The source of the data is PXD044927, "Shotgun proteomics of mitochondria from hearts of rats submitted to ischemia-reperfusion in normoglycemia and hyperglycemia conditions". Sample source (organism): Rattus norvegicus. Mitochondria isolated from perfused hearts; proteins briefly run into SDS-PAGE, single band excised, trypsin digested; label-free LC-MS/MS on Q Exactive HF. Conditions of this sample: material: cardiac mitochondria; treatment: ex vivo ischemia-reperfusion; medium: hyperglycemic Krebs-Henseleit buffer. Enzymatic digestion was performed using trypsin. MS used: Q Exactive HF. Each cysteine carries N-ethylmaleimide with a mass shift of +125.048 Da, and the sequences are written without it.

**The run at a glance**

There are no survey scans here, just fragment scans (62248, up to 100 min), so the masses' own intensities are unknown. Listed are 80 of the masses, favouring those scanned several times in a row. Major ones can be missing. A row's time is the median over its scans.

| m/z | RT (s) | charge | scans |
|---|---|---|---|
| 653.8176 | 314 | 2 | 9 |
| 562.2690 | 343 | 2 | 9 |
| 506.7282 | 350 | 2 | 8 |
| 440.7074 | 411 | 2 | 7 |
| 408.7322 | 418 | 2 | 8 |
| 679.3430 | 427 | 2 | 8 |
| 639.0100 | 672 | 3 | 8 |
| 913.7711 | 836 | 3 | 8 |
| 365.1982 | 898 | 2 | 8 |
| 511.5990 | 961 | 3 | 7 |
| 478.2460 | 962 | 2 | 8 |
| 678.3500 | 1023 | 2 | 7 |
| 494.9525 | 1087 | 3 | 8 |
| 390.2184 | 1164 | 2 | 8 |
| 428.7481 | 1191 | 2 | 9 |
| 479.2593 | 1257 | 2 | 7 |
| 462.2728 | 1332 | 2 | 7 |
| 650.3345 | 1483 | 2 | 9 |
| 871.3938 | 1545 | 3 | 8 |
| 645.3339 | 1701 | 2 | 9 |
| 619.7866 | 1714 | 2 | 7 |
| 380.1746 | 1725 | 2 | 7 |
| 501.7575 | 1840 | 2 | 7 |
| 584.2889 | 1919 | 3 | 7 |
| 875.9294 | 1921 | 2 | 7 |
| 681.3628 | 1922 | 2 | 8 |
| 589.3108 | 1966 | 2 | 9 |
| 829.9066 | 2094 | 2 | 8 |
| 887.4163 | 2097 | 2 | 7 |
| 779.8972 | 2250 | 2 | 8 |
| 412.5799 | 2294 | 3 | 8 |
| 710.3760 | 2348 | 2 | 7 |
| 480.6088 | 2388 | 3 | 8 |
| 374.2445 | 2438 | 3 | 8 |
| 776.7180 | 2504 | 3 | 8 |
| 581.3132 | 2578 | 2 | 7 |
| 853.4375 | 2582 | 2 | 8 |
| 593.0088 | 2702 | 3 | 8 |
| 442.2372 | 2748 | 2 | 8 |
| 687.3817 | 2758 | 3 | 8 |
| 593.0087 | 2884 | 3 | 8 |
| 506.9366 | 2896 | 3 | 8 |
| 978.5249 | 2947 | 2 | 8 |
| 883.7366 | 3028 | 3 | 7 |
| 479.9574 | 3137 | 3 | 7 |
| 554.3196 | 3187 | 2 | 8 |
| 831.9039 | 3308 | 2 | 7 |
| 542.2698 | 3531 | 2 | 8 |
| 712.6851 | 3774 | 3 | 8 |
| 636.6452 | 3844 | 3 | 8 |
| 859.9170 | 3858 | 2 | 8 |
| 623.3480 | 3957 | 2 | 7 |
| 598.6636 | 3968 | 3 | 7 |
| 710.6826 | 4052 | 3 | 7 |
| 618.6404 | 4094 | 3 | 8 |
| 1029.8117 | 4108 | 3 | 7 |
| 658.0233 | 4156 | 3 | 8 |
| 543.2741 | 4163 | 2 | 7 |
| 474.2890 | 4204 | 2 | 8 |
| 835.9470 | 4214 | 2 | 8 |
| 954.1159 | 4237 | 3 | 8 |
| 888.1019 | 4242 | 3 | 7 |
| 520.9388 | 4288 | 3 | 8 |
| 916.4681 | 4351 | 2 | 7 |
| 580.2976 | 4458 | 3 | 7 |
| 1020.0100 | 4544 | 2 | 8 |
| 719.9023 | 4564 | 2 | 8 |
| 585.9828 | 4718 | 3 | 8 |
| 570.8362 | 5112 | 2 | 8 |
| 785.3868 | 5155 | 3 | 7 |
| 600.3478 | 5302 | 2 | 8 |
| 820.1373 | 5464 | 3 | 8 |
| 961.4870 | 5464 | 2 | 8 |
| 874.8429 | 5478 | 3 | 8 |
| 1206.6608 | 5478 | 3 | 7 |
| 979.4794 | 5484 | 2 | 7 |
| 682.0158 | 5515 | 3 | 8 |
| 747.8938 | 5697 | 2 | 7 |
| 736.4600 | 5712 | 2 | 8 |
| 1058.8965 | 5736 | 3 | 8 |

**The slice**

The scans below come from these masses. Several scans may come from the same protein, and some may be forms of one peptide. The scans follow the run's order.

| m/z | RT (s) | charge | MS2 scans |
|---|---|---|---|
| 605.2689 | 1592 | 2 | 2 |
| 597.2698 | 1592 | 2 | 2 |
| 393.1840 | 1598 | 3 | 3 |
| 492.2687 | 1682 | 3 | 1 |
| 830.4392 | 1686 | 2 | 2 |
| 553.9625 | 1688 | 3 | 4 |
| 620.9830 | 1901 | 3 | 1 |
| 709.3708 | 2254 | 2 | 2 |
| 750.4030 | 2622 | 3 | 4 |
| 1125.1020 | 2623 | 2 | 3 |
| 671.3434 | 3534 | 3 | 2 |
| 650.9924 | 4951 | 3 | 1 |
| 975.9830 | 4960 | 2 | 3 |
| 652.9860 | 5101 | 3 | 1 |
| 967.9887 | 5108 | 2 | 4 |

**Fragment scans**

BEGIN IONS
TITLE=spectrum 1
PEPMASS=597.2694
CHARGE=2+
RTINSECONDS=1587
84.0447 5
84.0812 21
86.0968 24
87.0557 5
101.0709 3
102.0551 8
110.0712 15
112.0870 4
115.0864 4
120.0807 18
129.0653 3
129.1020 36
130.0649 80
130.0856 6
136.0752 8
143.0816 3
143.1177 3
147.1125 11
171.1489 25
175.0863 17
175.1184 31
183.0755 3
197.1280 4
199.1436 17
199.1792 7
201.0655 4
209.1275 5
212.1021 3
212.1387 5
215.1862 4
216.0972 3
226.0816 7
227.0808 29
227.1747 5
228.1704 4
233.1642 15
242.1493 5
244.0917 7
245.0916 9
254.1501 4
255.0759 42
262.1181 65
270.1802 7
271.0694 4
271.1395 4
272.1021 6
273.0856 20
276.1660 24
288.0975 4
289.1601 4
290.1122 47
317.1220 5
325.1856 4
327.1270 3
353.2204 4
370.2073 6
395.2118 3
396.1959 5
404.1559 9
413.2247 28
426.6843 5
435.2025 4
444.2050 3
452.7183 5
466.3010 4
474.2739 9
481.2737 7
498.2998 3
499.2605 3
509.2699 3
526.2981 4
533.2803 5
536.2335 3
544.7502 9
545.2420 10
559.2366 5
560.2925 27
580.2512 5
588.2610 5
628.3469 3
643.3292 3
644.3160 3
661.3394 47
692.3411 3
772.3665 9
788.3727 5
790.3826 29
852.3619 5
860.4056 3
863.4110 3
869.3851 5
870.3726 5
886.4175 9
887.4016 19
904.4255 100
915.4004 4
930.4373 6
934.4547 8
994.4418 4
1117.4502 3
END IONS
Best candidate: SW(+15.99)NETFHTR
How sure: more likely than not, 75%
Other possibilities: something unlisted [less likely, 25%]
Labelled peaks: y1 at 175.1184 | y2 at 276.1660 | y3 at 413.2247 | y4 at 560.2925 | y5 at 661.3394 | y6 at 790.3826 | y7 at 904.4255 | y7²⁺ at 452.7183 | b2 at 290.1122 | b3 at 404.1559 | y3-H2O at 395.2118 | y3-NH3 at 396.1959 | y5-H2O at 643.3292 | y5-NH3 at 644.3160 | y6-H2O at 772.3665 | y7-H2O at 886.4175 | y7-NH3 at 887.4016 | y7-NH3²⁺ at 444.2050 | y8-H2O²⁺ at 544.7502 | y8-NH3²⁺ at 545.2420 | b2-H2O at 272.1021 | a2 at 262.1181 | precursor-H2O²⁺ at 588.2610 | NE-CO internal at 216.0972 | NE-H2O internal at 226.0816 | NE internal at 244.0917 | W(+15.99)N internal at 317.1220 | imm(E-H2O) at 84.0447 | imm(N) at 87.0557 | imm(E) at 102.0551 | imm(H) at 110.0712 | imm(R-NH3) at 112.0870 | imm(F) at 120.0807

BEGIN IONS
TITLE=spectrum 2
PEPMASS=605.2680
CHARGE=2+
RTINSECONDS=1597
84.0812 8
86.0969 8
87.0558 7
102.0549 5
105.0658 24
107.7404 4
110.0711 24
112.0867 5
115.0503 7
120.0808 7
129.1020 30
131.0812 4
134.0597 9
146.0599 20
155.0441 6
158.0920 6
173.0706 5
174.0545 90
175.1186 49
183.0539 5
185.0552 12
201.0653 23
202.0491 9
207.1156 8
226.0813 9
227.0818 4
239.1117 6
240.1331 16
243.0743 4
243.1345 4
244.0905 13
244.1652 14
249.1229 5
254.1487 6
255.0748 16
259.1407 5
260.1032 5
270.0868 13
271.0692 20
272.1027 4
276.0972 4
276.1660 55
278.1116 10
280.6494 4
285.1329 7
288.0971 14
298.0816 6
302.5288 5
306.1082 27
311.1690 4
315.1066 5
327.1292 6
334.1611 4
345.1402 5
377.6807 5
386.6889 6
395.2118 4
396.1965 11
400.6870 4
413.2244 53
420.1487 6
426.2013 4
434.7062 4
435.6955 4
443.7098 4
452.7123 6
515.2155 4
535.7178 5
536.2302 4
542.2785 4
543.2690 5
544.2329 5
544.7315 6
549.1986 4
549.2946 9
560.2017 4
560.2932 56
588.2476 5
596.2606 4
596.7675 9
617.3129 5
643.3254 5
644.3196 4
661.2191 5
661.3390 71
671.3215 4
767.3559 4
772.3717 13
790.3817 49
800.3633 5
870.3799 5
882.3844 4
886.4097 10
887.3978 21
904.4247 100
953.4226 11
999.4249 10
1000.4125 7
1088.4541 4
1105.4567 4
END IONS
Best candidate: SW(+31.99)NETFHTR
How sure: highly likely, 90%
Labelled peaks: y1 at 175.1186 | y2 at 276.1660 | y3 at 413.2244 | y4 at 560.2932 | y4²⁺ at 280.6494 | y5 at 661.3390 | y6 at 790.3817 | y7 at 904.4247 | y7²⁺ at 452.7123 | b2 at 306.1082 | b3 at 420.1487 | y1-NH3 at 158.0920 | y2-NH3 at 259.1407 | y3-H2O at 395.2118 | y3-NH3 at 396.1965 | y4-H2O at 542.2785 | y4-NH3 at 543.2690 | y5-H2O at 643.3254 | y5-NH3 at 644.3196 | y6-H2O at 772.3717 | y6-H2O²⁺ at 386.6889 | y7-H2O at 886.4097 | y7-NH3 at 887.3978 | y7-H2O²⁺ at 443.7098 | y8-NH3 at 1105.4567 | b2-H2O at 288.0971 | a2 at 278.1116 | precursor-H2O²⁺ at 596.2606 | NE-H2O internal at 226.0813 | HT internal at 239.1117 | NE internal at 244.0905 | TF internal at 249.1229 | FH internal at 285.1329 | NET-H2O internal at 327.1292 | NET internal at 345.1402 | imm(N) at 87.0558 | imm(E) at 102.0549 | imm(H) at 110.0711 | imm(R-NH3) at 112.0867 | imm(F) at 120.0808

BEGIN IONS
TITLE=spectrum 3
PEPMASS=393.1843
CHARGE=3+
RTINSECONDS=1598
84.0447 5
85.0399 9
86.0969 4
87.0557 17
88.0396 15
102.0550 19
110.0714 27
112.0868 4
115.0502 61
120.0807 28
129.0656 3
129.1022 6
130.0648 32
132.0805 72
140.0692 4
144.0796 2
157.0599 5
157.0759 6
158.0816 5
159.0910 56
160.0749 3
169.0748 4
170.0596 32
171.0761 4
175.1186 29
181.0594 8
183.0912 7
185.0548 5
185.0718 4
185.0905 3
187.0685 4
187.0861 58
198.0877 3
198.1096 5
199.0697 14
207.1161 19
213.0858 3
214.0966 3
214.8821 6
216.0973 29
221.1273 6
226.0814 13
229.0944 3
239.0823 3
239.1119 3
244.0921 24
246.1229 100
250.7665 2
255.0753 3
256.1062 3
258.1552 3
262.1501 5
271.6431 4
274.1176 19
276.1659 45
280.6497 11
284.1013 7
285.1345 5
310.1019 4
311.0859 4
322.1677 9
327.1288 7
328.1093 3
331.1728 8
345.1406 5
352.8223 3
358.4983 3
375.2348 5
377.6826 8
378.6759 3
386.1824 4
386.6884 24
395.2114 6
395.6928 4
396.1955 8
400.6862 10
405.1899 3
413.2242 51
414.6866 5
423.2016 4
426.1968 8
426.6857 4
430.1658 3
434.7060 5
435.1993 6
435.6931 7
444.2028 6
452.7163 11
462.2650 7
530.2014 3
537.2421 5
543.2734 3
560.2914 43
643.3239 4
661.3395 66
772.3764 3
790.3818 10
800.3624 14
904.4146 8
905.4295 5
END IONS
Compared with scan 2, this peptide measures about 31.99 Da lighter. The peaks in common include scan 2's y1, y2, y3, y4, y4²⁺, y5, y6 and y7²⁺. Shifted by that mass: scan 2's b2 to 274.1176.
Best candidate: SWNETFHTR
How sure: almost certain, 99%
Labelled peaks: y1 at 175.1186 | y2 at 276.1659 | y3 at 413.2242 | y3²⁺ at 207.1161 | y4 at 560.2914 | y4²⁺ at 280.6497 | y5 at 661.3395 | y5²⁺ at 331.1728 | y6 at 790.3818 | y6²⁺ at 395.6928 | y7²⁺ at 452.7163 | b2 at 274.1176 | y2-H2O at 258.1552 | y3-H2O at 395.2114 | y3-NH3 at 396.1955 | y3-H2O²⁺ at 198.1096 | y4-H2O²⁺ at 271.6431 | y5-H2O at 643.3239 | y5-H2O²⁺ at 322.1677 | y6-H2O at 772.3764 | y6-H2O²⁺ at 386.6884 | y7-NH3²⁺ at 444.2028 | y8-NH3²⁺ at 537.2421 | b2-H2O at 256.1062 | a2 at 246.1229 | NE-CO internal at 216.0973 | NE-H2O internal at 226.0814 | HT internal at 239.1119 | NE internal at 244.0921 | FH internal at 285.1345 | NET-H2O internal at 327.1288 | NET internal at 345.1406 | TFH internal at 386.1824 | imm(E-H2O) at 84.0447 | imm(N) at 87.0557 | imm(E) at 102.0550 | imm(H) at 110.0714 | imm(R-NH3) at 112.0868 | imm(F) at 120.0807 | imm(W) at 159.0910

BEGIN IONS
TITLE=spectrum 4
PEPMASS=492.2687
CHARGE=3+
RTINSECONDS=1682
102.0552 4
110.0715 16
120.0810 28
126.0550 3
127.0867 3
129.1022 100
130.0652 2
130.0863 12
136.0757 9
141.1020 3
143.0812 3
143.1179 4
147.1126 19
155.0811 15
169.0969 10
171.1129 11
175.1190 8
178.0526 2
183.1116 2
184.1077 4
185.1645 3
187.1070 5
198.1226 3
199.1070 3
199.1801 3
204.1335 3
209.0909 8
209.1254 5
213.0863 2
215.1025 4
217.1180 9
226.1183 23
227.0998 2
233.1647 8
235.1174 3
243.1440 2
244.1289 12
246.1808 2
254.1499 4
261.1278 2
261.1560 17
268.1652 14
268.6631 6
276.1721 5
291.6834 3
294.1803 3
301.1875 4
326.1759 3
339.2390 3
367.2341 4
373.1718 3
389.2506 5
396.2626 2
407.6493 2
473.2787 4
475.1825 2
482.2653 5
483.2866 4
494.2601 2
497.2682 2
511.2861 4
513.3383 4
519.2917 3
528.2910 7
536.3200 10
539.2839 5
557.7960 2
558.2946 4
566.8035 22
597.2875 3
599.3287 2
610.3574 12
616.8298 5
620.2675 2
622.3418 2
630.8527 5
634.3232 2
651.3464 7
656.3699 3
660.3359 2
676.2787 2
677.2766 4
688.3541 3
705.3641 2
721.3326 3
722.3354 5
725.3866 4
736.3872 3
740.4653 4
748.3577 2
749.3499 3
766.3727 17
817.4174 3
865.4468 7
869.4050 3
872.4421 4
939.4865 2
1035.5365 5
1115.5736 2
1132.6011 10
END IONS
Best candidate: VDKPGLVDDFKNK
How sure: almost certain, 99%
Labelled peaks: y1 at 147.1126 | y2 at 261.1560 | y3 at 389.2506 | y4 at 536.3200 | y4²⁺ at 268.6631 | y5 at 651.3464 | y5²⁺ at 326.1759 | y6 at 766.3727 | y7 at 865.4468 | y9 at 1035.5365 | y10 at 1132.6011 | y10²⁺ at 566.8035 | y11²⁺ at 630.8527 | b2 at 215.1025 | b5 at 497.2682 | b6 at 610.3574 | b9 at 939.4865 | y1-H2O at 129.1022 | y1-NH3 at 130.0863 | y2-H2O at 243.1440 | y2-NH3 at 244.1289 | y4-NH3 at 519.2917 | y5-NH3 at 634.3232 | y6-H2O at 748.3577 | y6-NH3 at 749.3499 | y10-NH3 at 1115.5736 | y10-H2O²⁺ at 557.7960 | y10-NH3²⁺ at 558.2946 | y11-NH3²⁺ at 622.3418 | a2 at 187.1070 | PGL internal at 268.1652 | PGLV internal at 367.2341 | KPGL internal at 396.2626 | PGLVDD internal at 597.2875 | imm(F) at 120.0810

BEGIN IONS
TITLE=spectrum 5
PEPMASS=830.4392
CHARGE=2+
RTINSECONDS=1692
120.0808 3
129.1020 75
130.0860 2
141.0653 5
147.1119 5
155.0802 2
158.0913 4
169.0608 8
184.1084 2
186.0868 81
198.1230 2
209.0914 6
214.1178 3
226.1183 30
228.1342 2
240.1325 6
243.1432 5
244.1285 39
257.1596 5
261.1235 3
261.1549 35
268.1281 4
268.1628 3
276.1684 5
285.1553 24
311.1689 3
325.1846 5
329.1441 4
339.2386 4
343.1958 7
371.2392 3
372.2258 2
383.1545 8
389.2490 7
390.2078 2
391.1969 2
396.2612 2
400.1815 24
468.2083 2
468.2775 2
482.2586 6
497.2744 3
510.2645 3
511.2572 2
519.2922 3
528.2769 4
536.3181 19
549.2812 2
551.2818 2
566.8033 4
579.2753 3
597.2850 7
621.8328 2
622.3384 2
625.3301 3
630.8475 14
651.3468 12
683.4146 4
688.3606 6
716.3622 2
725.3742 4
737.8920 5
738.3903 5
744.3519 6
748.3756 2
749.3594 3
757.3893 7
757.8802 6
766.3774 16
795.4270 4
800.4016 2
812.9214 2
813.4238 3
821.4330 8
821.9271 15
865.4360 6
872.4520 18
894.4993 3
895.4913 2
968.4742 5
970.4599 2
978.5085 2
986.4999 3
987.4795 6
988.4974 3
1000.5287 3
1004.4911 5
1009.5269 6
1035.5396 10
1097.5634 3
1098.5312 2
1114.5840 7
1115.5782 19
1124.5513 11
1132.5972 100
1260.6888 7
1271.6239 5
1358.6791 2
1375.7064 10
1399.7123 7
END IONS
Relative to scan 4, the neutral mass is about 185.08 Da heavier. Shared peaks include scan 4's y4, y5, y6, y7, y9, y10, y10²⁺ and y11²⁺. Shifted by that mass: scan 4's b2 to 400.1815 (b4 here), b6 to 795.4270 (b8 here), b9 to 1124.5513 (b11 here).
Best candidate: ANVDKPGLVDDFKNK
How sure: almost certain, 99%
Labelled peaks: y1 at 147.1119 | y2 at 261.1549 | y3 at 389.2490 | y4 at 536.3181 | y5 at 651.3468 | y6 at 766.3774 | y7 at 865.4360 | y8 at 978.5085 | y9 at 1035.5396 | y10 at 1132.5972 | y10²⁺ at 566.8033 | y11 at 1260.6888 | y11²⁺ at 630.8475 | y12 at 1375.7064 | y12²⁺ at 688.3606 | y13²⁺ at 737.8920 | b2 at 186.0868 | b3 at 285.1553 | b4 at 400.1815 | b5 at 528.2769 | b6 at 625.3301 | b8 at 795.4270 | b9 at 894.4993 | b10 at 1009.5269 | b11 at 1124.5513 | b12 at 1271.6239 | b13 at 1399.7123 | b14²⁺ at 757.3893 | y1-H2O at 129.1020 | y1-NH3 at 130.0860 | y2-H2O at 243.1432 | y2-NH3 at 244.1285 | y3-H2O at 371.2392 | y3-NH3 at 372.2258 | y4-NH3 at 519.2922 | y10-H2O at 1114.5840 | y10-NH3 at 1115.5782 | y11-NH3²⁺ at 622.3384 | y12-NH3 at 1358.6791 | b2-NH3 at 169.0608 | b3-NH3 at 268.1281 | b4-NH3 at 383.1545 | b5-H2O at 510.2645 | b5-NH3 at 511.2572 | a2 at 158.0913 | a3 at 257.1596 | precursor-H2O²⁺ at 821.4330 | precursor-NH3²⁺ at 821.9271 | PG internal at 155.0802 | NV internal at 214.1178 | PGL internal at 268.1628 | FK internal at 276.1684 | NVD internal at 329.1441 | VDK internal at 343.1958 | DFK internal at 391.1969 | KPGL internal at 396.2612 | PGLVD internal at 482.2586 | PGLVDD internal at 597.2850 | imm(F) at 120.0808 | y13²⁺ iso1 at 738.3903

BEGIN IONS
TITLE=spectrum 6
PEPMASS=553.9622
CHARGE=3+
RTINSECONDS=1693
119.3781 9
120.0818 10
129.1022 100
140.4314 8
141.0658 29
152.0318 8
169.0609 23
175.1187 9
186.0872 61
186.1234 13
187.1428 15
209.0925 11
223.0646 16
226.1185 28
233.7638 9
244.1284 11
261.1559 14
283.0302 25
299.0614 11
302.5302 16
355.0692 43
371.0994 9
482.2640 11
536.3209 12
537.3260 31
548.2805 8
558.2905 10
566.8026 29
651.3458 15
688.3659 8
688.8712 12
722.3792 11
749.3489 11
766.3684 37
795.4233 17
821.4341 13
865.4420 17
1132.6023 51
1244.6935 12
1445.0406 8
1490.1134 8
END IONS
The same neutral mass as scan 5, at another charge and at about the same time. Shared peaks include that scan's y2, y4, y5, y6, y7, y10, y10²⁺ and y12²⁺.
Best candidate: ANVDKPGLVDDFKNK
How sure: almost certain, 99%
Labelled peaks: y2 at 261.1559 | y4 at 536.3209 | y5 at 651.3458 | y6 at 766.3684 | y7 at 865.4420 | y10 at 1132.6023 | y10²⁺ at 566.8026 | y12²⁺ at 688.3659 | b2 at 186.0872 | y1-H2O at 129.1022 | y2-NH3 at 244.1284 | y6-NH3 at 749.3489 | y10-NH3²⁺ at 558.2905 | b2-NH3 at 169.0609 | precursor-NH3³⁺ at 548.2805 | PGLVD internal at 482.2640 | imm(F) at 120.0818 | y12²⁺ iso1 at 688.8712

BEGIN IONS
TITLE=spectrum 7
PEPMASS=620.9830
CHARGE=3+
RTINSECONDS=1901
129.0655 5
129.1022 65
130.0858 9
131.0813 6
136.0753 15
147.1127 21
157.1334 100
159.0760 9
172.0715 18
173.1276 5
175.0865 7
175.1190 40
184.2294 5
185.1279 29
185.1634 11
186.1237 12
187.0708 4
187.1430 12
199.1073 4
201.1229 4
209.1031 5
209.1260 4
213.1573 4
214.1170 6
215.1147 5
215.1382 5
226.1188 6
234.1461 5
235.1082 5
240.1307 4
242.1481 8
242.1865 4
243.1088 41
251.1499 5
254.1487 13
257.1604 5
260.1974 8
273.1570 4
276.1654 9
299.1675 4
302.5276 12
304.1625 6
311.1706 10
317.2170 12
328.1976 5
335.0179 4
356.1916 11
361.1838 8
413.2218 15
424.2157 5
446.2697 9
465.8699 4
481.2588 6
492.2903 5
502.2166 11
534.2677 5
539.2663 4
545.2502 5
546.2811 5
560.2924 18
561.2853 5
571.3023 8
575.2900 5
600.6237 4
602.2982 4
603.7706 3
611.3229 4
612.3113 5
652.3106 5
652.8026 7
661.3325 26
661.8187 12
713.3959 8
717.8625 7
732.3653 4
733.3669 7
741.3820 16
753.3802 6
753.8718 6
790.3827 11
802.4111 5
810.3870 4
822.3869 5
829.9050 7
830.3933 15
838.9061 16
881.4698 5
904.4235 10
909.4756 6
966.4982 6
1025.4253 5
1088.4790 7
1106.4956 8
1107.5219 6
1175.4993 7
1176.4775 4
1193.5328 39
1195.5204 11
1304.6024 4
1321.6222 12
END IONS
Relative to scan 3, the neutral mass is about 683.40 Da heavier. Recurring here: scan 3's y1, y2, y3, y4, y5 and y6.
Best candidate: AIGNALKSW(+15.99)NETFHTR
How sure: highly likely, 90%
Labelled peaks: y1 at 175.1190 | y2 at 276.1654 | y3 at 413.2218 | y4 at 560.2924 | y5 at 661.3325 | y6 at 790.3827 | y7 at 904.4235 | y8 at 1106.4956 | y9 at 1193.5328 | y10 at 1321.6222 | y11²⁺ at 717.8625 | y12²⁺ at 753.3802 | y13²⁺ at 810.3870 | y14²⁺ at 838.9061 | b2 at 185.1279 | b3 at 242.1481 | b4 at 356.1916 | y8-H2O at 1088.4790 | y10-NH3 at 1304.6024 | y10-H2O²⁺ at 652.3106 | y10-NH3²⁺ at 652.8026 | y14-H2O²⁺ at 829.9050 | y14-NH3²⁺ at 830.3933 | a2 at 157.1334 | a4 at 328.1976 | GN internal at 172.0715 | LK internal at 242.1865 | GNA internal at 243.1088 | NAL internal at 299.1675

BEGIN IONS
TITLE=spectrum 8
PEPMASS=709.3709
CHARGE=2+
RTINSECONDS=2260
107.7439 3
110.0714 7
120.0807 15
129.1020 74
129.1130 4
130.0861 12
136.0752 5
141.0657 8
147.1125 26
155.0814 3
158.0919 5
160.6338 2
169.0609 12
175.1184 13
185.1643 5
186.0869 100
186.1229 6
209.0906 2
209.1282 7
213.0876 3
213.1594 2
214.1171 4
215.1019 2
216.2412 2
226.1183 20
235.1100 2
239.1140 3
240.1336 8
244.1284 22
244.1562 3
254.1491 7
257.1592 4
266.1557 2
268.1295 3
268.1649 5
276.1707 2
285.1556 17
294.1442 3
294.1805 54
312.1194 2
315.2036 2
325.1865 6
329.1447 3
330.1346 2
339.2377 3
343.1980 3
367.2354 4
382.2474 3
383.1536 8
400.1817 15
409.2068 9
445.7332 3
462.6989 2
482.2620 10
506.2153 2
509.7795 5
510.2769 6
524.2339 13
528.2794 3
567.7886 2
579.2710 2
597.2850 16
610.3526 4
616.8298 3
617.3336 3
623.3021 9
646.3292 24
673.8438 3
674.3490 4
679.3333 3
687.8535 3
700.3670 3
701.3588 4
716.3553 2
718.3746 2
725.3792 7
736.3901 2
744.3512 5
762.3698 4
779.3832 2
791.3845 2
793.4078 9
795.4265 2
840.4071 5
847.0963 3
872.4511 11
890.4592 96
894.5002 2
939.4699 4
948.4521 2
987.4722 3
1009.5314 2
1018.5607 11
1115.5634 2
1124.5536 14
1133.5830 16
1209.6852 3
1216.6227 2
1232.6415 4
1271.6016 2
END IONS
Compared with scan 5, this peptide measures about 242.14 Da lighter. The peaks in common include that scan's b3, b4, b5, b8, b9, b10, b11 and y1. Shifted by that mass: that scan's y4 to 294.1805 (y2 here), y5 to 409.2068 (y3 here), y6 to 524.2339 (y4 here), y7 to 623.3021 (y5 here), y9 to 793.4078 (y7 here).
Best candidate: ANVDKPGLVDDFK
How sure: almost certain, 99%
Labelled peaks: y1 at 147.1125 | y2 at 294.1805 | y3 at 409.2068 | y4 at 524.2339 | y5 at 623.3021 | y6 at 736.3901 | y7 at 793.4078 | y8 at 890.4592 | y8²⁺ at 445.7332 | y9 at 1018.5607 | y9²⁺ at 509.7795 | y10 at 1133.5830 | y11 at 1232.6415 | y11²⁺ at 616.8298 | y12²⁺ at 673.8438 | b2 at 186.0869 | b3 at 285.1556 | b4 at 400.1817 | b5 at 528.2794 | b8 at 795.4265 | b9 at 894.5002 | b10 at 1009.5314 | b11 at 1124.5536 | y1-H2O at 129.1020 | y1-NH3 at 130.0861 | y2-H2O at 276.1707 | y6-H2O at 718.3746 | y8-H2O at 872.4511 | y10-H2O at 1115.5634 | b2-NH3 at 169.0609 | b3-NH3 at 268.1295 | b4-NH3 at 383.1536 | a2 at 158.0919 | a3 at 257.1592 | precursor-H2O²⁺ at 700.3670 | PG internal at 155.0814 | LV-CO internal at 185.1643 | NV-CO internal at 186.1229 | LV internal at 213.1594 | NV internal at 214.1171 | VD internal at 215.1019 | DK internal at 244.1284 | PGL internal at 268.1649 | NVD internal at 329.1447 | VDK internal at 343.1980 | PGLV internal at 367.2354 | PGLVD internal at 482.2620 | PGLVDD internal at 597.2850 | imm(F) at 120.0807 | y11²⁺ iso1 at 617.3336 | y12²⁺ iso1 at 674.3490

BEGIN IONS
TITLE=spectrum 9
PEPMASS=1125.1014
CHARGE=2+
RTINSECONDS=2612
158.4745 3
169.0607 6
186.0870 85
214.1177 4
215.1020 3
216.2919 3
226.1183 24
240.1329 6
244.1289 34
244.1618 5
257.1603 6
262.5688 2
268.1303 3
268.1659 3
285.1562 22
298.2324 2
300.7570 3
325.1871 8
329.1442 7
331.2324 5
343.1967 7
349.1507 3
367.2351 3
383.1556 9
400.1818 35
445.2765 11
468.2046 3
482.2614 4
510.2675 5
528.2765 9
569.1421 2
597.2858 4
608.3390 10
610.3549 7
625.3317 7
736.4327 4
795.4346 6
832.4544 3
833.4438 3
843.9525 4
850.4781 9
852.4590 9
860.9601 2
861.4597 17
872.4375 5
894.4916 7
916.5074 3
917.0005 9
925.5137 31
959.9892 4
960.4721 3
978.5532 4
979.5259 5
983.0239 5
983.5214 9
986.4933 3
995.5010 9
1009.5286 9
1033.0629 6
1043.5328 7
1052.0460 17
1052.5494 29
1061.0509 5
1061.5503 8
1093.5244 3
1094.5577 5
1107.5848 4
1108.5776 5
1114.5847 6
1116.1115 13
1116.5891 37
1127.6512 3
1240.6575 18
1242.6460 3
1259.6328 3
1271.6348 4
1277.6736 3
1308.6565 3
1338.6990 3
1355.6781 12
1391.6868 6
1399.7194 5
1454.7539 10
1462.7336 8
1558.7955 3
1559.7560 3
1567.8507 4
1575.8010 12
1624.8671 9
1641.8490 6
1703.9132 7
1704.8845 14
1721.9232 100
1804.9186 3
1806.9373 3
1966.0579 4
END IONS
Relative to scan 6, the neutral mass is about 589.32 Da heavier. The peaks in common include that scan's b2. Moved by the same mass: scan 6's y2 to 850.4781 (y7 here), y5 to 1240.6575 (y10 here), y6 to 1355.6781 (y11 here), y7 to 1454.7539 (y12 here), y10 to 1721.9232 (y15 here).
Best candidate: ANVDKPGLVDDFKNKYNALK
How sure: almost certain, 99%
Labelled peaks: y3 at 331.2324 | y4 at 445.2765 | y5 at 608.3390 | y6 at 736.4327 | y7 at 850.4781 | y10 at 1240.6575 | y11 at 1355.6781 | y12 at 1454.7539 | y13 at 1567.8507 | y14 at 1624.8671 | y15 at 1721.9232 | y15²⁺ at 861.4597 | y16²⁺ at 925.5137 | y17²⁺ at 983.0239 | b2 at 186.0870 | b3 at 285.1562 | b4 at 400.1818 | b5 at 528.2765 | b6 at 625.3317 | b8 at 795.4346 | b9 at 894.4916 | b10 at 1009.5286 | b12 at 1271.6348 | b13 at 1399.7194 | b15 at 1641.8490 | b16 at 1804.9186 | b17²⁺ at 959.9892 | b18²⁺ at 995.5010 | b19²⁺ at 1052.0460 | y7-NH3 at 833.4438 | y15-H2O at 1703.9132 | y15-NH3 at 1704.8845 | y15-H2O²⁺ at 852.4590 | y16-H2O²⁺ at 916.5074 | y16-NH3²⁺ at 917.0005 | b2-NH3 at 169.0607 | b3-NH3 at 268.1303 | b4-NH3 at 383.1556 | b5-H2O at 510.2675 | b18-H2O²⁺ at 986.4933 | b19-NH3²⁺ at 1043.5328 | a3 at 257.1603 | precursor-NH3²⁺ at 1116.5891 | NV internal at 214.1177 | VD internal at 215.1020 | DK internal at 244.1289 | PGL internal at 268.1659 | NVD internal at 329.1442 | VDK internal at 343.1967 | YNA internal at 349.1507 | PGLV internal at 367.2351 | PGLVD internal at 482.2614 | PGLVDD internal at 597.2858 | y17²⁺ iso1 at 983.5214 | b19²⁺ iso1 at 1052.5494

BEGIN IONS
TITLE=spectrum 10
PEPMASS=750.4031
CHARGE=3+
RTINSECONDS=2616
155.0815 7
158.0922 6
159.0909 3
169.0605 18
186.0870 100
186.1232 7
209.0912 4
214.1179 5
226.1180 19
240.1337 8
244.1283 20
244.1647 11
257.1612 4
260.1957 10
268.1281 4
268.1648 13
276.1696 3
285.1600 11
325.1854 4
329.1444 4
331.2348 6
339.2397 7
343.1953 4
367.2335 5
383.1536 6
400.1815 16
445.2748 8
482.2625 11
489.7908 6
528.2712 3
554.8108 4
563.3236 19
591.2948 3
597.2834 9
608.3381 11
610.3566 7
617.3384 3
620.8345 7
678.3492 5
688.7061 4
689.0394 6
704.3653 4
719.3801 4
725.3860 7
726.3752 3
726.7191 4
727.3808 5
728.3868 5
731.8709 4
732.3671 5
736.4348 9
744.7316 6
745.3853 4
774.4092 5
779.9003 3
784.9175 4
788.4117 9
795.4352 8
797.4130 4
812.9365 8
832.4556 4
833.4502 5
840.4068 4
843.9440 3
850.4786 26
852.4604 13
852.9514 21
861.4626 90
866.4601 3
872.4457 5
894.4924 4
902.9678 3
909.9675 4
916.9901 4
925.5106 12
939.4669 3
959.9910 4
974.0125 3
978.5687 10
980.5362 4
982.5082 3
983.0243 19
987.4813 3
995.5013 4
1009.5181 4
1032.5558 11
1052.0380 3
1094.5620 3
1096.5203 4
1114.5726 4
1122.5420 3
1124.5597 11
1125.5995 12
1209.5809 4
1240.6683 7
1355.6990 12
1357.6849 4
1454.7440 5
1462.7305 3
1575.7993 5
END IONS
The same neutral mass as scan 9, in a different charge state and at about the same time. Recurring here: that scan's y6, y7, y10, y11, y12, y15²⁺, y16²⁺ and y17²⁺.
Best candidate: ANVDKPGLVDDFKNKYNALK
How sure: almost certain, 99%
Labelled peaks: y2 at 260.1957 | y3 at 331.2348 | y4 at 445.2748 | y5 at 608.3381 | y6 at 736.4348 | y7 at 850.4786 | y8 at 978.5687 | y8²⁺ at 489.7908 | y9²⁺ at 563.3236 | y10 at 1240.6683 | y10²⁺ at 620.8345 | y11 at 1355.6990 | y11²⁺ at 678.3492 | y12 at 1454.7440 | y14²⁺ at 812.9365 | y15²⁺ at 861.4626 | y16²⁺ at 925.5106 | y17²⁺ at 983.0243 | y18²⁺ at 1032.5558 | y18³⁺ at 688.7061 | y19³⁺ at 726.7191 | b2 at 186.0870 | b3 at 285.1600 | b4 at 400.1815 | b5 at 528.2712 | b8 at 795.4352 | b9 at 894.4924 | b10 at 1009.5181 | b11 at 1124.5597 | b16²⁺ at 902.9678 | b17²⁺ at 959.9910 | b18²⁺ at 995.5013 | b19²⁺ at 1052.0380 | y7-NH3 at 833.4502 | y9-NH3²⁺ at 554.8108 | y12-NH3²⁺ at 719.3801 | y15-H2O²⁺ at 852.4604 | y15-NH3²⁺ at 852.9514 | y16-NH3²⁺ at 916.9901 | y17-H2O²⁺ at 974.0125 | b2-NH3 at 169.0605 | b3-NH3 at 268.1281 | b4-NH3 at 383.1536 | a2 at 158.0922 | a3 at 257.1612 | precursor-NH3³⁺ at 744.7316 | PG internal at 155.0815 | NV-CO internal at 186.1232 | NV internal at 214.1179 | DK internal at 244.1283 | PGL internal at 268.1648 | FK internal at 276.1696 | NVD internal at 329.1444 | VDK internal at 343.1953 | PGLV internal at 367.2335 | PGLVD internal at 482.2625 | PGLVDD internal at 597.2834 | y18³⁺ iso1 at 689.0394

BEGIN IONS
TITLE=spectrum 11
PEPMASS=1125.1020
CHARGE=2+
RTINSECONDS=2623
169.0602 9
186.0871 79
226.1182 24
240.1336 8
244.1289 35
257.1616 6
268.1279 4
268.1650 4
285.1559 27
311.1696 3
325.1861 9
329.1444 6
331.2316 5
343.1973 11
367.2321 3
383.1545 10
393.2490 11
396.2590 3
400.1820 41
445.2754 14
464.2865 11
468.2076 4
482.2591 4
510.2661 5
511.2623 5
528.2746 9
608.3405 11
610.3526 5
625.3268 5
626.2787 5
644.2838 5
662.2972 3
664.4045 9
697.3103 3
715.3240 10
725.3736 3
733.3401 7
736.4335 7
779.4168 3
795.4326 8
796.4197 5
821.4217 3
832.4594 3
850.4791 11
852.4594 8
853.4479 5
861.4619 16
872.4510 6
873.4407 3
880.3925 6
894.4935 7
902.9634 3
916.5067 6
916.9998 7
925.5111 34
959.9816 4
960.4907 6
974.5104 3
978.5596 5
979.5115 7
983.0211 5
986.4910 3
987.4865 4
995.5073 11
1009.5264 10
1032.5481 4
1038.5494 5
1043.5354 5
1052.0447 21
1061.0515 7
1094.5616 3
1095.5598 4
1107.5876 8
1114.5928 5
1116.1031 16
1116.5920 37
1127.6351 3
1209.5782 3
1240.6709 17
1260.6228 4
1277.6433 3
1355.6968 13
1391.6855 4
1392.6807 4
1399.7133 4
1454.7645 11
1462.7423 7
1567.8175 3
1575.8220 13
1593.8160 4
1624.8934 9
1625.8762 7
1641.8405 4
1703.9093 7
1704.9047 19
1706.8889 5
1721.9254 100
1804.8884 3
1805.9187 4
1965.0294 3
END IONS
Same precursor as scan 9 and at about the same time. Shared peaks include that scan's y11, y12, y13, y14, y15, y15²⁺, y16²⁺ and y17²⁺.
Best candidate: ANVDKPGLVDDFKNKYNALK
How sure: almost certain, 99%
Labelled peaks: y3 at 331.2316 | y4 at 445.2754 | y5 at 608.3405 | y6 at 736.4335 | y7 at 850.4791 | y8 at 978.5596 | y10 at 1240.6709 | y11 at 1355.6968 | y12 at 1454.7645 | y13 at 1567.8175 | y14 at 1624.8934 | y15 at 1721.9254 | y15²⁺ at 861.4619 | y16²⁺ at 925.5111 | y17 at 1965.0294 | y17²⁺ at 983.0211 | y18²⁺ at 1032.5481 | b2 at 186.0871 | b3 at 285.1559 | b4 at 400.1820 | b5 at 528.2746 | b6 at 625.3268 | b8 at 795.4326 | b9 at 894.4935 | b10 at 1009.5264 | b13 at 1399.7133 | b15 at 1641.8405 | b15²⁺ at 821.4217 | b16 at 1804.8884 | b16²⁺ at 902.9634 | b17²⁺ at 959.9816 | b18²⁺ at 995.5073 | b19²⁺ at 1052.0447 | y15-H2O at 1703.9093 | y15-NH3 at 1704.9047 | y15-H2O²⁺ at 852.4594 | y16-H2O²⁺ at 916.5067 | y16-NH3²⁺ at 916.9998 | y17-NH3²⁺ at 974.5104 | b2-NH3 at 169.0602 | b3-NH3 at 268.1279 | b4-NH3 at 383.1545 | b5-H2O at 510.2661 | b18-H2O²⁺ at 986.4910 | b19-NH3²⁺ at 1043.5354 | a3 at 257.1616 | precursor-H2O²⁺ at 1116.1031 | precursor-NH3²⁺ at 1116.5920 | DK internal at 244.1289 | PGL internal at 268.1650 | NVD internal at 329.1444 | VDK internal at 343.1973 | PGLV internal at 367.2321 | KPGL internal at 396.2590 | PGLVD internal at 482.2591 | b17²⁺ iso1 at 960.4907

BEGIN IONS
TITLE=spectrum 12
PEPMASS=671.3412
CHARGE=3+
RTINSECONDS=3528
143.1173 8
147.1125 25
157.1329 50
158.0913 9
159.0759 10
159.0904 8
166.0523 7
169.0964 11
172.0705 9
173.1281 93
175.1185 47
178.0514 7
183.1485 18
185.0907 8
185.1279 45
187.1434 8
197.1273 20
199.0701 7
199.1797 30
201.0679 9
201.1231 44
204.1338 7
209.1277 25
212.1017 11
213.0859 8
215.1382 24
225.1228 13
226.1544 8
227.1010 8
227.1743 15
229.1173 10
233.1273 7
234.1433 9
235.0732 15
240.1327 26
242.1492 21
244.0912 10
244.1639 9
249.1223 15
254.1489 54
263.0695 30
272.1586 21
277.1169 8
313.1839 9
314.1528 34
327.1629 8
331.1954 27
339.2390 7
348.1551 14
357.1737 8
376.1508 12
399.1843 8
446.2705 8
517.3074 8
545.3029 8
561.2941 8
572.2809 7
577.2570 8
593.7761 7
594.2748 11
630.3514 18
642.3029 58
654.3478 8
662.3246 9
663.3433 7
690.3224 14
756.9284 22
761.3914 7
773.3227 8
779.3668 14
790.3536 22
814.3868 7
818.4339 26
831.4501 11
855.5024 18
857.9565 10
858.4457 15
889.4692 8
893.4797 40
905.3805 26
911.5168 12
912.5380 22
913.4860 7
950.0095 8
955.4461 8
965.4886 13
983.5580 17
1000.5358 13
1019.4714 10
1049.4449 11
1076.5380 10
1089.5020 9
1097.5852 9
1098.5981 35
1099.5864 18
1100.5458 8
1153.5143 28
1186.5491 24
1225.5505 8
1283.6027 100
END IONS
Best candidate: LASLSEKPPAIDW(+31.99)AYYR
How sure: highly likely, 90%
Labelled peaks: y1 at 175.1185 | y4 at 572.2809 | y5 at 790.3536 | y6 at 905.3805 | y8 at 1089.5020 | y9 at 1186.5491 | y9²⁺ at 593.7761 | y10 at 1283.6027 | y10²⁺ at 642.3029 | y13²⁺ at 814.3868 | b2 at 185.1279 | b3 at 272.1586 | y1-NH3 at 158.0913 | y5-NH3 at 773.3227 | b3-H2O at 254.1489 | a2 at 157.1329 | a3 at 244.1639 | imm(W) at 159.0904

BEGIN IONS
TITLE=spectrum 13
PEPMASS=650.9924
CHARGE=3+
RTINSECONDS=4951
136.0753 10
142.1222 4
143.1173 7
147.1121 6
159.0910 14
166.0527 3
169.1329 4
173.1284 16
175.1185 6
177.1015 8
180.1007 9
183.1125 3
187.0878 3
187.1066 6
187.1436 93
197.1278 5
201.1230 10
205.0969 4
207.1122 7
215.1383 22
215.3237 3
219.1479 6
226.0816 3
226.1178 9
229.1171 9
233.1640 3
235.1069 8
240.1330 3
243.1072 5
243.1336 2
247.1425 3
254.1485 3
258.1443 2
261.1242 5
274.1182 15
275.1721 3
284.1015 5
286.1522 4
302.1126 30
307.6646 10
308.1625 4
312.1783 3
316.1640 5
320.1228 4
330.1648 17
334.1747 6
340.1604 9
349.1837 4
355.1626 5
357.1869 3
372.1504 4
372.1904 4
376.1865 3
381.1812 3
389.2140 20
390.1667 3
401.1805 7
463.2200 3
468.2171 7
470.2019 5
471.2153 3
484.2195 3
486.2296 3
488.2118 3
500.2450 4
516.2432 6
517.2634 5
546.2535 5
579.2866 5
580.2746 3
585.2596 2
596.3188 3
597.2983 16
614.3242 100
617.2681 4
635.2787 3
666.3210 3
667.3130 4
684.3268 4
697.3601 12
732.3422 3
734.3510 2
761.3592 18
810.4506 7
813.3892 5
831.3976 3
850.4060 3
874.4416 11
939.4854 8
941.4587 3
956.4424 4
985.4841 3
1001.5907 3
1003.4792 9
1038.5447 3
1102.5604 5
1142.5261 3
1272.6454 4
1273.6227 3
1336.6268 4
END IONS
Best candidate: TIDWVSFVEIM(+15.99)PQNQK
How sure: almost certain, 99%
Labelled peaks: y1 at 147.1121 | y2 at 275.1721 | y3 at 389.2140 | y5 at 614.3242 | y5²⁺ at 307.6646 | y6 at 761.3592 | y6²⁺ at 381.1812 | y7 at 874.4416 | y8 at 1003.4792 | y9 at 1102.5604 | b2 at 215.1383 | b3 at 330.1648 | b4 at 516.2432 | y2-NH3 at 258.1443 | y3-NH3 at 372.1904 | y4-NH3 at 500.2450 | y6-CH4SO at 697.3601 | y6-CH4SO²⁺ at 349.1837 | y8-CH4SO at 939.4854 | y8-H2O at 985.4841 | y11-CH4SO at 1272.6454 | b2-H2O at 197.1278 | b5-H2O at 597.2983 | b6-H2O at 684.3268 | b7-H2O at 831.3976 | a2 at 187.1436 | VS internal at 187.1066 | ID-CO internal at 201.1230 | SF-CO internal at 207.1122 | FV-CO internal at 219.1479 | PQ internal at 226.1178 | ID internal at 229.1171 | SF internal at 235.1069 | QN internal at 243.1072 | EI internal at 243.1336 | FV internal at 247.1425 | IM(+15.99) internal at 261.1242 | DW-CO internal at 274.1182 | WV internal at 286.1522 | DW internal at 302.1126 | VSF-H2O internal at 316.1640 | VSF internal at 334.1747 | PQN internal at 340.1604 | FVE internal at 376.1865 | EIM(+15.99) internal at 390.1667 | DWV internal at 401.1805 | SFVE internal at 463.2200 | PQNQ internal at 468.2171 | DWVS internal at 488.2118 | imm(W) at 159.0910

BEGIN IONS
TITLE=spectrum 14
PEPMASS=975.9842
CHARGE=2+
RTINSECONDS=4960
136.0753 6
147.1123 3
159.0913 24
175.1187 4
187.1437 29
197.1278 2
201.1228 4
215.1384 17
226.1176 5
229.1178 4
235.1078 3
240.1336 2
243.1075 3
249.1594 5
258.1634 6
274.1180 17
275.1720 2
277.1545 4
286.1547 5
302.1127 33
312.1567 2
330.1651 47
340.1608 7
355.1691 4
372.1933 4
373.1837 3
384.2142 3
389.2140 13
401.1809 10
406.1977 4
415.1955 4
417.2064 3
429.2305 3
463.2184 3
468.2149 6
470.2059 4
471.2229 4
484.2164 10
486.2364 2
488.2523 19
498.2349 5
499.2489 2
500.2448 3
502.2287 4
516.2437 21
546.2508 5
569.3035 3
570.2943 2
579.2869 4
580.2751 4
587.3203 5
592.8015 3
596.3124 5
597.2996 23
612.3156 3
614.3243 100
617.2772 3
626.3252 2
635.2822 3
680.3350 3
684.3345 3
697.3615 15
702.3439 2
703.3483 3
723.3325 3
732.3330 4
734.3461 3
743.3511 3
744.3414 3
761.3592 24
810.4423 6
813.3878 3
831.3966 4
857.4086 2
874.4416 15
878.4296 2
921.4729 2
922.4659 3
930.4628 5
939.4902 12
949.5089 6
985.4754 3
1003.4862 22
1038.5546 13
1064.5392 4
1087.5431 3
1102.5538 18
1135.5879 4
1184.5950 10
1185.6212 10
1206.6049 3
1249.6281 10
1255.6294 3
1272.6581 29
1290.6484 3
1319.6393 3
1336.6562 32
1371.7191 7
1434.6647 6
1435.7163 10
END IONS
The same neutral mass as scan 13, at another charge and at about the same time. The peaks in common include scan 13's y1, y2, y3, y5, y6, y7, y8 and y9.
Best candidate: TIDWVSFVEIM(+15.99)PQNQK
How sure: almost certain, 99%
Labelled peaks: y1 at 147.1123 | y2 at 275.1720 | y3 at 389.2140 | y5 at 614.3243 | y6 at 761.3592 | y7 at 874.4416 | y8 at 1003.4862 | y9 at 1102.5538 | y10 at 1249.6281 | y11 at 1336.6562 | y12 at 1435.7163 | b2 at 215.1384 | b3 at 330.1651 | b4 at 516.2437 | b6 at 702.3439 | y4-NH3 at 500.2448 | y6-CH4SO at 697.3615 | y7-CH4SO at 810.4423 | y7-NH3 at 857.4086 | y8-CH4SO at 939.4902 | y8-H2O at 985.4754 | y9-CH4SO at 1038.5546 | y10-CH4SO at 1185.6212 | y11-CH4SO at 1272.6581 | y12-CH4SO at 1371.7191 | b2-H2O at 197.1278 | b3-H2O at 312.1567 | b4-H2O at 498.2349 | b5-H2O at 597.2996 | b6-H2O at 684.3345 | b7-H2O at 831.3966 | b8-H2O at 930.4628 | b11-H2O at 1319.6393 | a2 at 187.1437 | a4 at 488.2523 | ID-CO internal at 201.1228 | PQ internal at 226.1176 | ID internal at 229.1178 | SF internal at 235.1078 | QN internal at 243.1075 | DW-CO internal at 274.1180 | WV internal at 286.1547 | DW internal at 302.1127 | PQN internal at 340.1608 | WVS internal at 373.1837 | DWV internal at 401.1809 | IDW internal at 415.1955 | SFVE internal at 463.2184 | IM(+15.99)PQ internal at 486.2364 | imm(W) at 159.0913

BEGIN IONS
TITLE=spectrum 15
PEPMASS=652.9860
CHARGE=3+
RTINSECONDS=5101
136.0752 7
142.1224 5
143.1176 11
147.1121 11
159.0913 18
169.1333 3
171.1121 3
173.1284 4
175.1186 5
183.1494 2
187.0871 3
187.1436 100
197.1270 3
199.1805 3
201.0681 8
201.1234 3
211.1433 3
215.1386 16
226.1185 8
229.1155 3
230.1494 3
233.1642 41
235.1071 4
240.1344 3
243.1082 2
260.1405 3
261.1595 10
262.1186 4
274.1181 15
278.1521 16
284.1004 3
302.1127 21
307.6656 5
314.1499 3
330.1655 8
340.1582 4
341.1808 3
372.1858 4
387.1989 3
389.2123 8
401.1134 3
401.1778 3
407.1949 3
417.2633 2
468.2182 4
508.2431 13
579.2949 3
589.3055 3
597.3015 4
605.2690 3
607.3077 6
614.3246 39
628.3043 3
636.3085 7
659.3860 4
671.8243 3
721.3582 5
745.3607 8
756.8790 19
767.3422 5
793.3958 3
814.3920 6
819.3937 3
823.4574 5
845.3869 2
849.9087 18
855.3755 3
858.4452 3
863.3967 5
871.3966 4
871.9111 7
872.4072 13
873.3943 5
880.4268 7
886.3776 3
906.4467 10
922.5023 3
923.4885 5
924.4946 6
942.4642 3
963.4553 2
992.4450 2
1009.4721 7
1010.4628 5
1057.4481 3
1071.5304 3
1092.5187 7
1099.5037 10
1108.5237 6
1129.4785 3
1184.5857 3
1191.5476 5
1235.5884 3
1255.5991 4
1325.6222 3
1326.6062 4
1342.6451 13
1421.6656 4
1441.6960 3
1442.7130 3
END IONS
Relative to scan 13, the neutral mass is about 5.98 Da heavier. Recurring here: that scan's b2, b3, y1, y3, y5 and y5²⁺. Shifted by that mass: scan 13's y8 to 1009.4721.
Best candidate: TIDWVSFVEIMPQNQK plus a sodium ion in place of a proton (+21.982 Da), site not determined
How sure: highly likely, 90%
Labelled peaks: y1 at 147.1121 | y3 at 389.2123 | y5 at 614.3246 | y5²⁺ at 307.6656 | y6 at 745.3607 | y7 at 858.4452 | y8 at 1009.4721 | y10 at 1255.5991 | y10²⁺ at 628.3043 | y11 at 1342.6451 | y11²⁺ at 671.8243 | y12 at 1441.6960 | y12²⁺ at 721.3582 | y13²⁺ at 814.3920 | y14²⁺ at 871.9111 | b2 at 215.1386 | b3 at 330.1655 | b9 at 1099.5037 | y3-NH3 at 372.1858 | y8-NH3 at 992.4450 | y14-NH3²⁺ at 863.3967 | b2-H2O at 197.1270 | b5-H2O at 597.3015 | b11-H2O at 1325.6222 | a2 at 187.1436 | ID-CO internal at 201.1234 | PQ internal at 226.1185 | ID internal at 229.1155 | SF internal at 235.1071 | QN internal at 243.1082 | DW-CO internal at 274.1181 | DW internal at 302.1127 | PQN internal at 340.1582 | DWV internal at 401.1778 | PQNQ internal at 468.2182 | imm(W) at 159.0913 | y14²⁺ iso1 at 872.4072

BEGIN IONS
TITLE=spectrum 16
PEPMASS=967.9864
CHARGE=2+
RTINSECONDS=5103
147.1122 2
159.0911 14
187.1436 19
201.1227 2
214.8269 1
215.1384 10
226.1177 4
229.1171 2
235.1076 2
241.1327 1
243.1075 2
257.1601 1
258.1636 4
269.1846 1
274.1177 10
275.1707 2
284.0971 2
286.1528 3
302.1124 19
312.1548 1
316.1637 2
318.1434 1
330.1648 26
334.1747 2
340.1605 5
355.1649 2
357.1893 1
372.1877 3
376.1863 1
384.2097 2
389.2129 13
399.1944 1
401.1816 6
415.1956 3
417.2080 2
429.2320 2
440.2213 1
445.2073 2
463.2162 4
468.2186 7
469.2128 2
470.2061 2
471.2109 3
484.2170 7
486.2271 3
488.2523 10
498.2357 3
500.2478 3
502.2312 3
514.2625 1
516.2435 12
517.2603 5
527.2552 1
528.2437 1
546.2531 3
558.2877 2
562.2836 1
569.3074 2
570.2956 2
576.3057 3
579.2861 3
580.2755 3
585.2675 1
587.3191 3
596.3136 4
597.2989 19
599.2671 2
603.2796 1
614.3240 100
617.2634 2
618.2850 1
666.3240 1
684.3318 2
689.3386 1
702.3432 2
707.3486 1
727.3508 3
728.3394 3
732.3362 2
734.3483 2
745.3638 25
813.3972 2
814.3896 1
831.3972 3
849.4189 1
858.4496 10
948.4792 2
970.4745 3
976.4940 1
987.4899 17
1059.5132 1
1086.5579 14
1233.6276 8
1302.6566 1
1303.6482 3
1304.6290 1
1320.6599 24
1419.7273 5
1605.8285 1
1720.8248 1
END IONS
Compared with scan 14, this peptide measures about 16.00 Da lighter. Shared peaks include scan 14's b2, b3, b4, b6, y1, y2, y3 and y5. Moved by the same mass: that scan's y6 to 745.3638, y7 to 858.4496, y8 to 987.4899, y9 to 1086.5579, y10 to 1233.6276.
Best candidate: TIDWVSFVEIMPQNQK
How sure: almost certain, 99%
Labelled peaks: y1 at 147.1122 | y2 at 275.1707 | y3 at 389.2129 | y5 at 614.3240 | y6 at 745.3638 | y7 at 858.4496 | y8 at 987.4899 | y9 at 1086.5579 | y10 at 1233.6276 | y11 at 1320.6599 | y12 at 1419.7273 | y14 at 1720.8248 | b2 at 215.1384 | b3 at 330.1648 | b4 at 516.2435 | b6 at 702.3432 | b7 at 849.4189 | b8 at 948.4792 | y2-H2O at 257.1601 | y3-NH3 at 372.1877 | y4-NH3 at 500.2478 | y6-NH3 at 728.3394 | y11-H2O at 1302.6566 | b3-H2O at 312.1548 | b4-H2O at 498.2357 | b5-H2O at 597.2989 | b6-H2O at 684.3318 | b7-H2O at 831.3972 | b9-H2O at 1059.5132 | a2 at 187.1436 | a4 at 488.2523 | ID-CO internal at 201.1227 | PQ internal at 226.1177 | ID internal at 229.1171 | SF internal at 235.1076 | QN internal at 243.1075 | DW-CO internal at 274.1177 | WV internal at 286.1528 | DW internal at 302.1124 | VSF-H2O internal at 316.1637 | VSF internal at 334.1747 | PQN internal at 340.1605 | FVE internal at 376.1863 | DWV internal at 401.1816 | IDW internal at 415.1956 | SFVE internal at 463.2162 | PQNQ internal at 468.2186 | IDWV internal at 514.2625 | imm(W) at 159.0911

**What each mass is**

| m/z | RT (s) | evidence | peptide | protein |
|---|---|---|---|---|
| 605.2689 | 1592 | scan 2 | SW(+31.99)NETFHTR | Atp5pd |
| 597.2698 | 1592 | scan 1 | SW(+15.99)NETFHTR (uncertain) | Atp5pd, if the peptide is right |
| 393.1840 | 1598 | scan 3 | SWNETFHTR | Atp5pd |
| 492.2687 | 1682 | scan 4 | VDKPGLVDDFKNK | Atp5pd |
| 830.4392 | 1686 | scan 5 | ANVDKPGLVDDFKNK | Atp5pd |
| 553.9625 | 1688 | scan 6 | ANVDKPGLVDDFKNK | Atp5pd |
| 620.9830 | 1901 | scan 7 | AIGNALKSW(+15.99)NETFHTR | Atp5pd |
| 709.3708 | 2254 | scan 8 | ANVDKPGLVDDFK | Atp5pd |
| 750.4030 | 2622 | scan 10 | ANVDKPGLVDDFKNKYNALK | Atp5pd |
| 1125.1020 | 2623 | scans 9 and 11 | ANVDKPGLVDDFKNKYNALK | Atp5pd |
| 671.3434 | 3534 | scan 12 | LASLSEKPPAIDW(+31.99)AYYR | Atp5pd |
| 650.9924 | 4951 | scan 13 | TIDWVSFVEIM(+15.99)PQNQK | Atp5pd |
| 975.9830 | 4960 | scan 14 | TIDWVSFVEIM(+15.99)PQNQK | Atp5pd |
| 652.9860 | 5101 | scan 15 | TIDWVSFVEIMPQNQK plus a sodium ion in place of a proton (+21.982 Da), site not determined | Atp5pd |
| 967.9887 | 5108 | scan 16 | TIDWVSFVEIMPQNQK | Atp5pd |

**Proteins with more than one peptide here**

- Scans 2, 3, 4, 5, 6, 7, 8, 9, 10, 11, 12, 13, 14, 15 and 16: 8 peptides of ATP synthase peripheral stalk subunit d, mitochondrial (Atp5pd, P31399). These scans cover residues 10-78 of its 161 residues. Scan 1 may belong here too.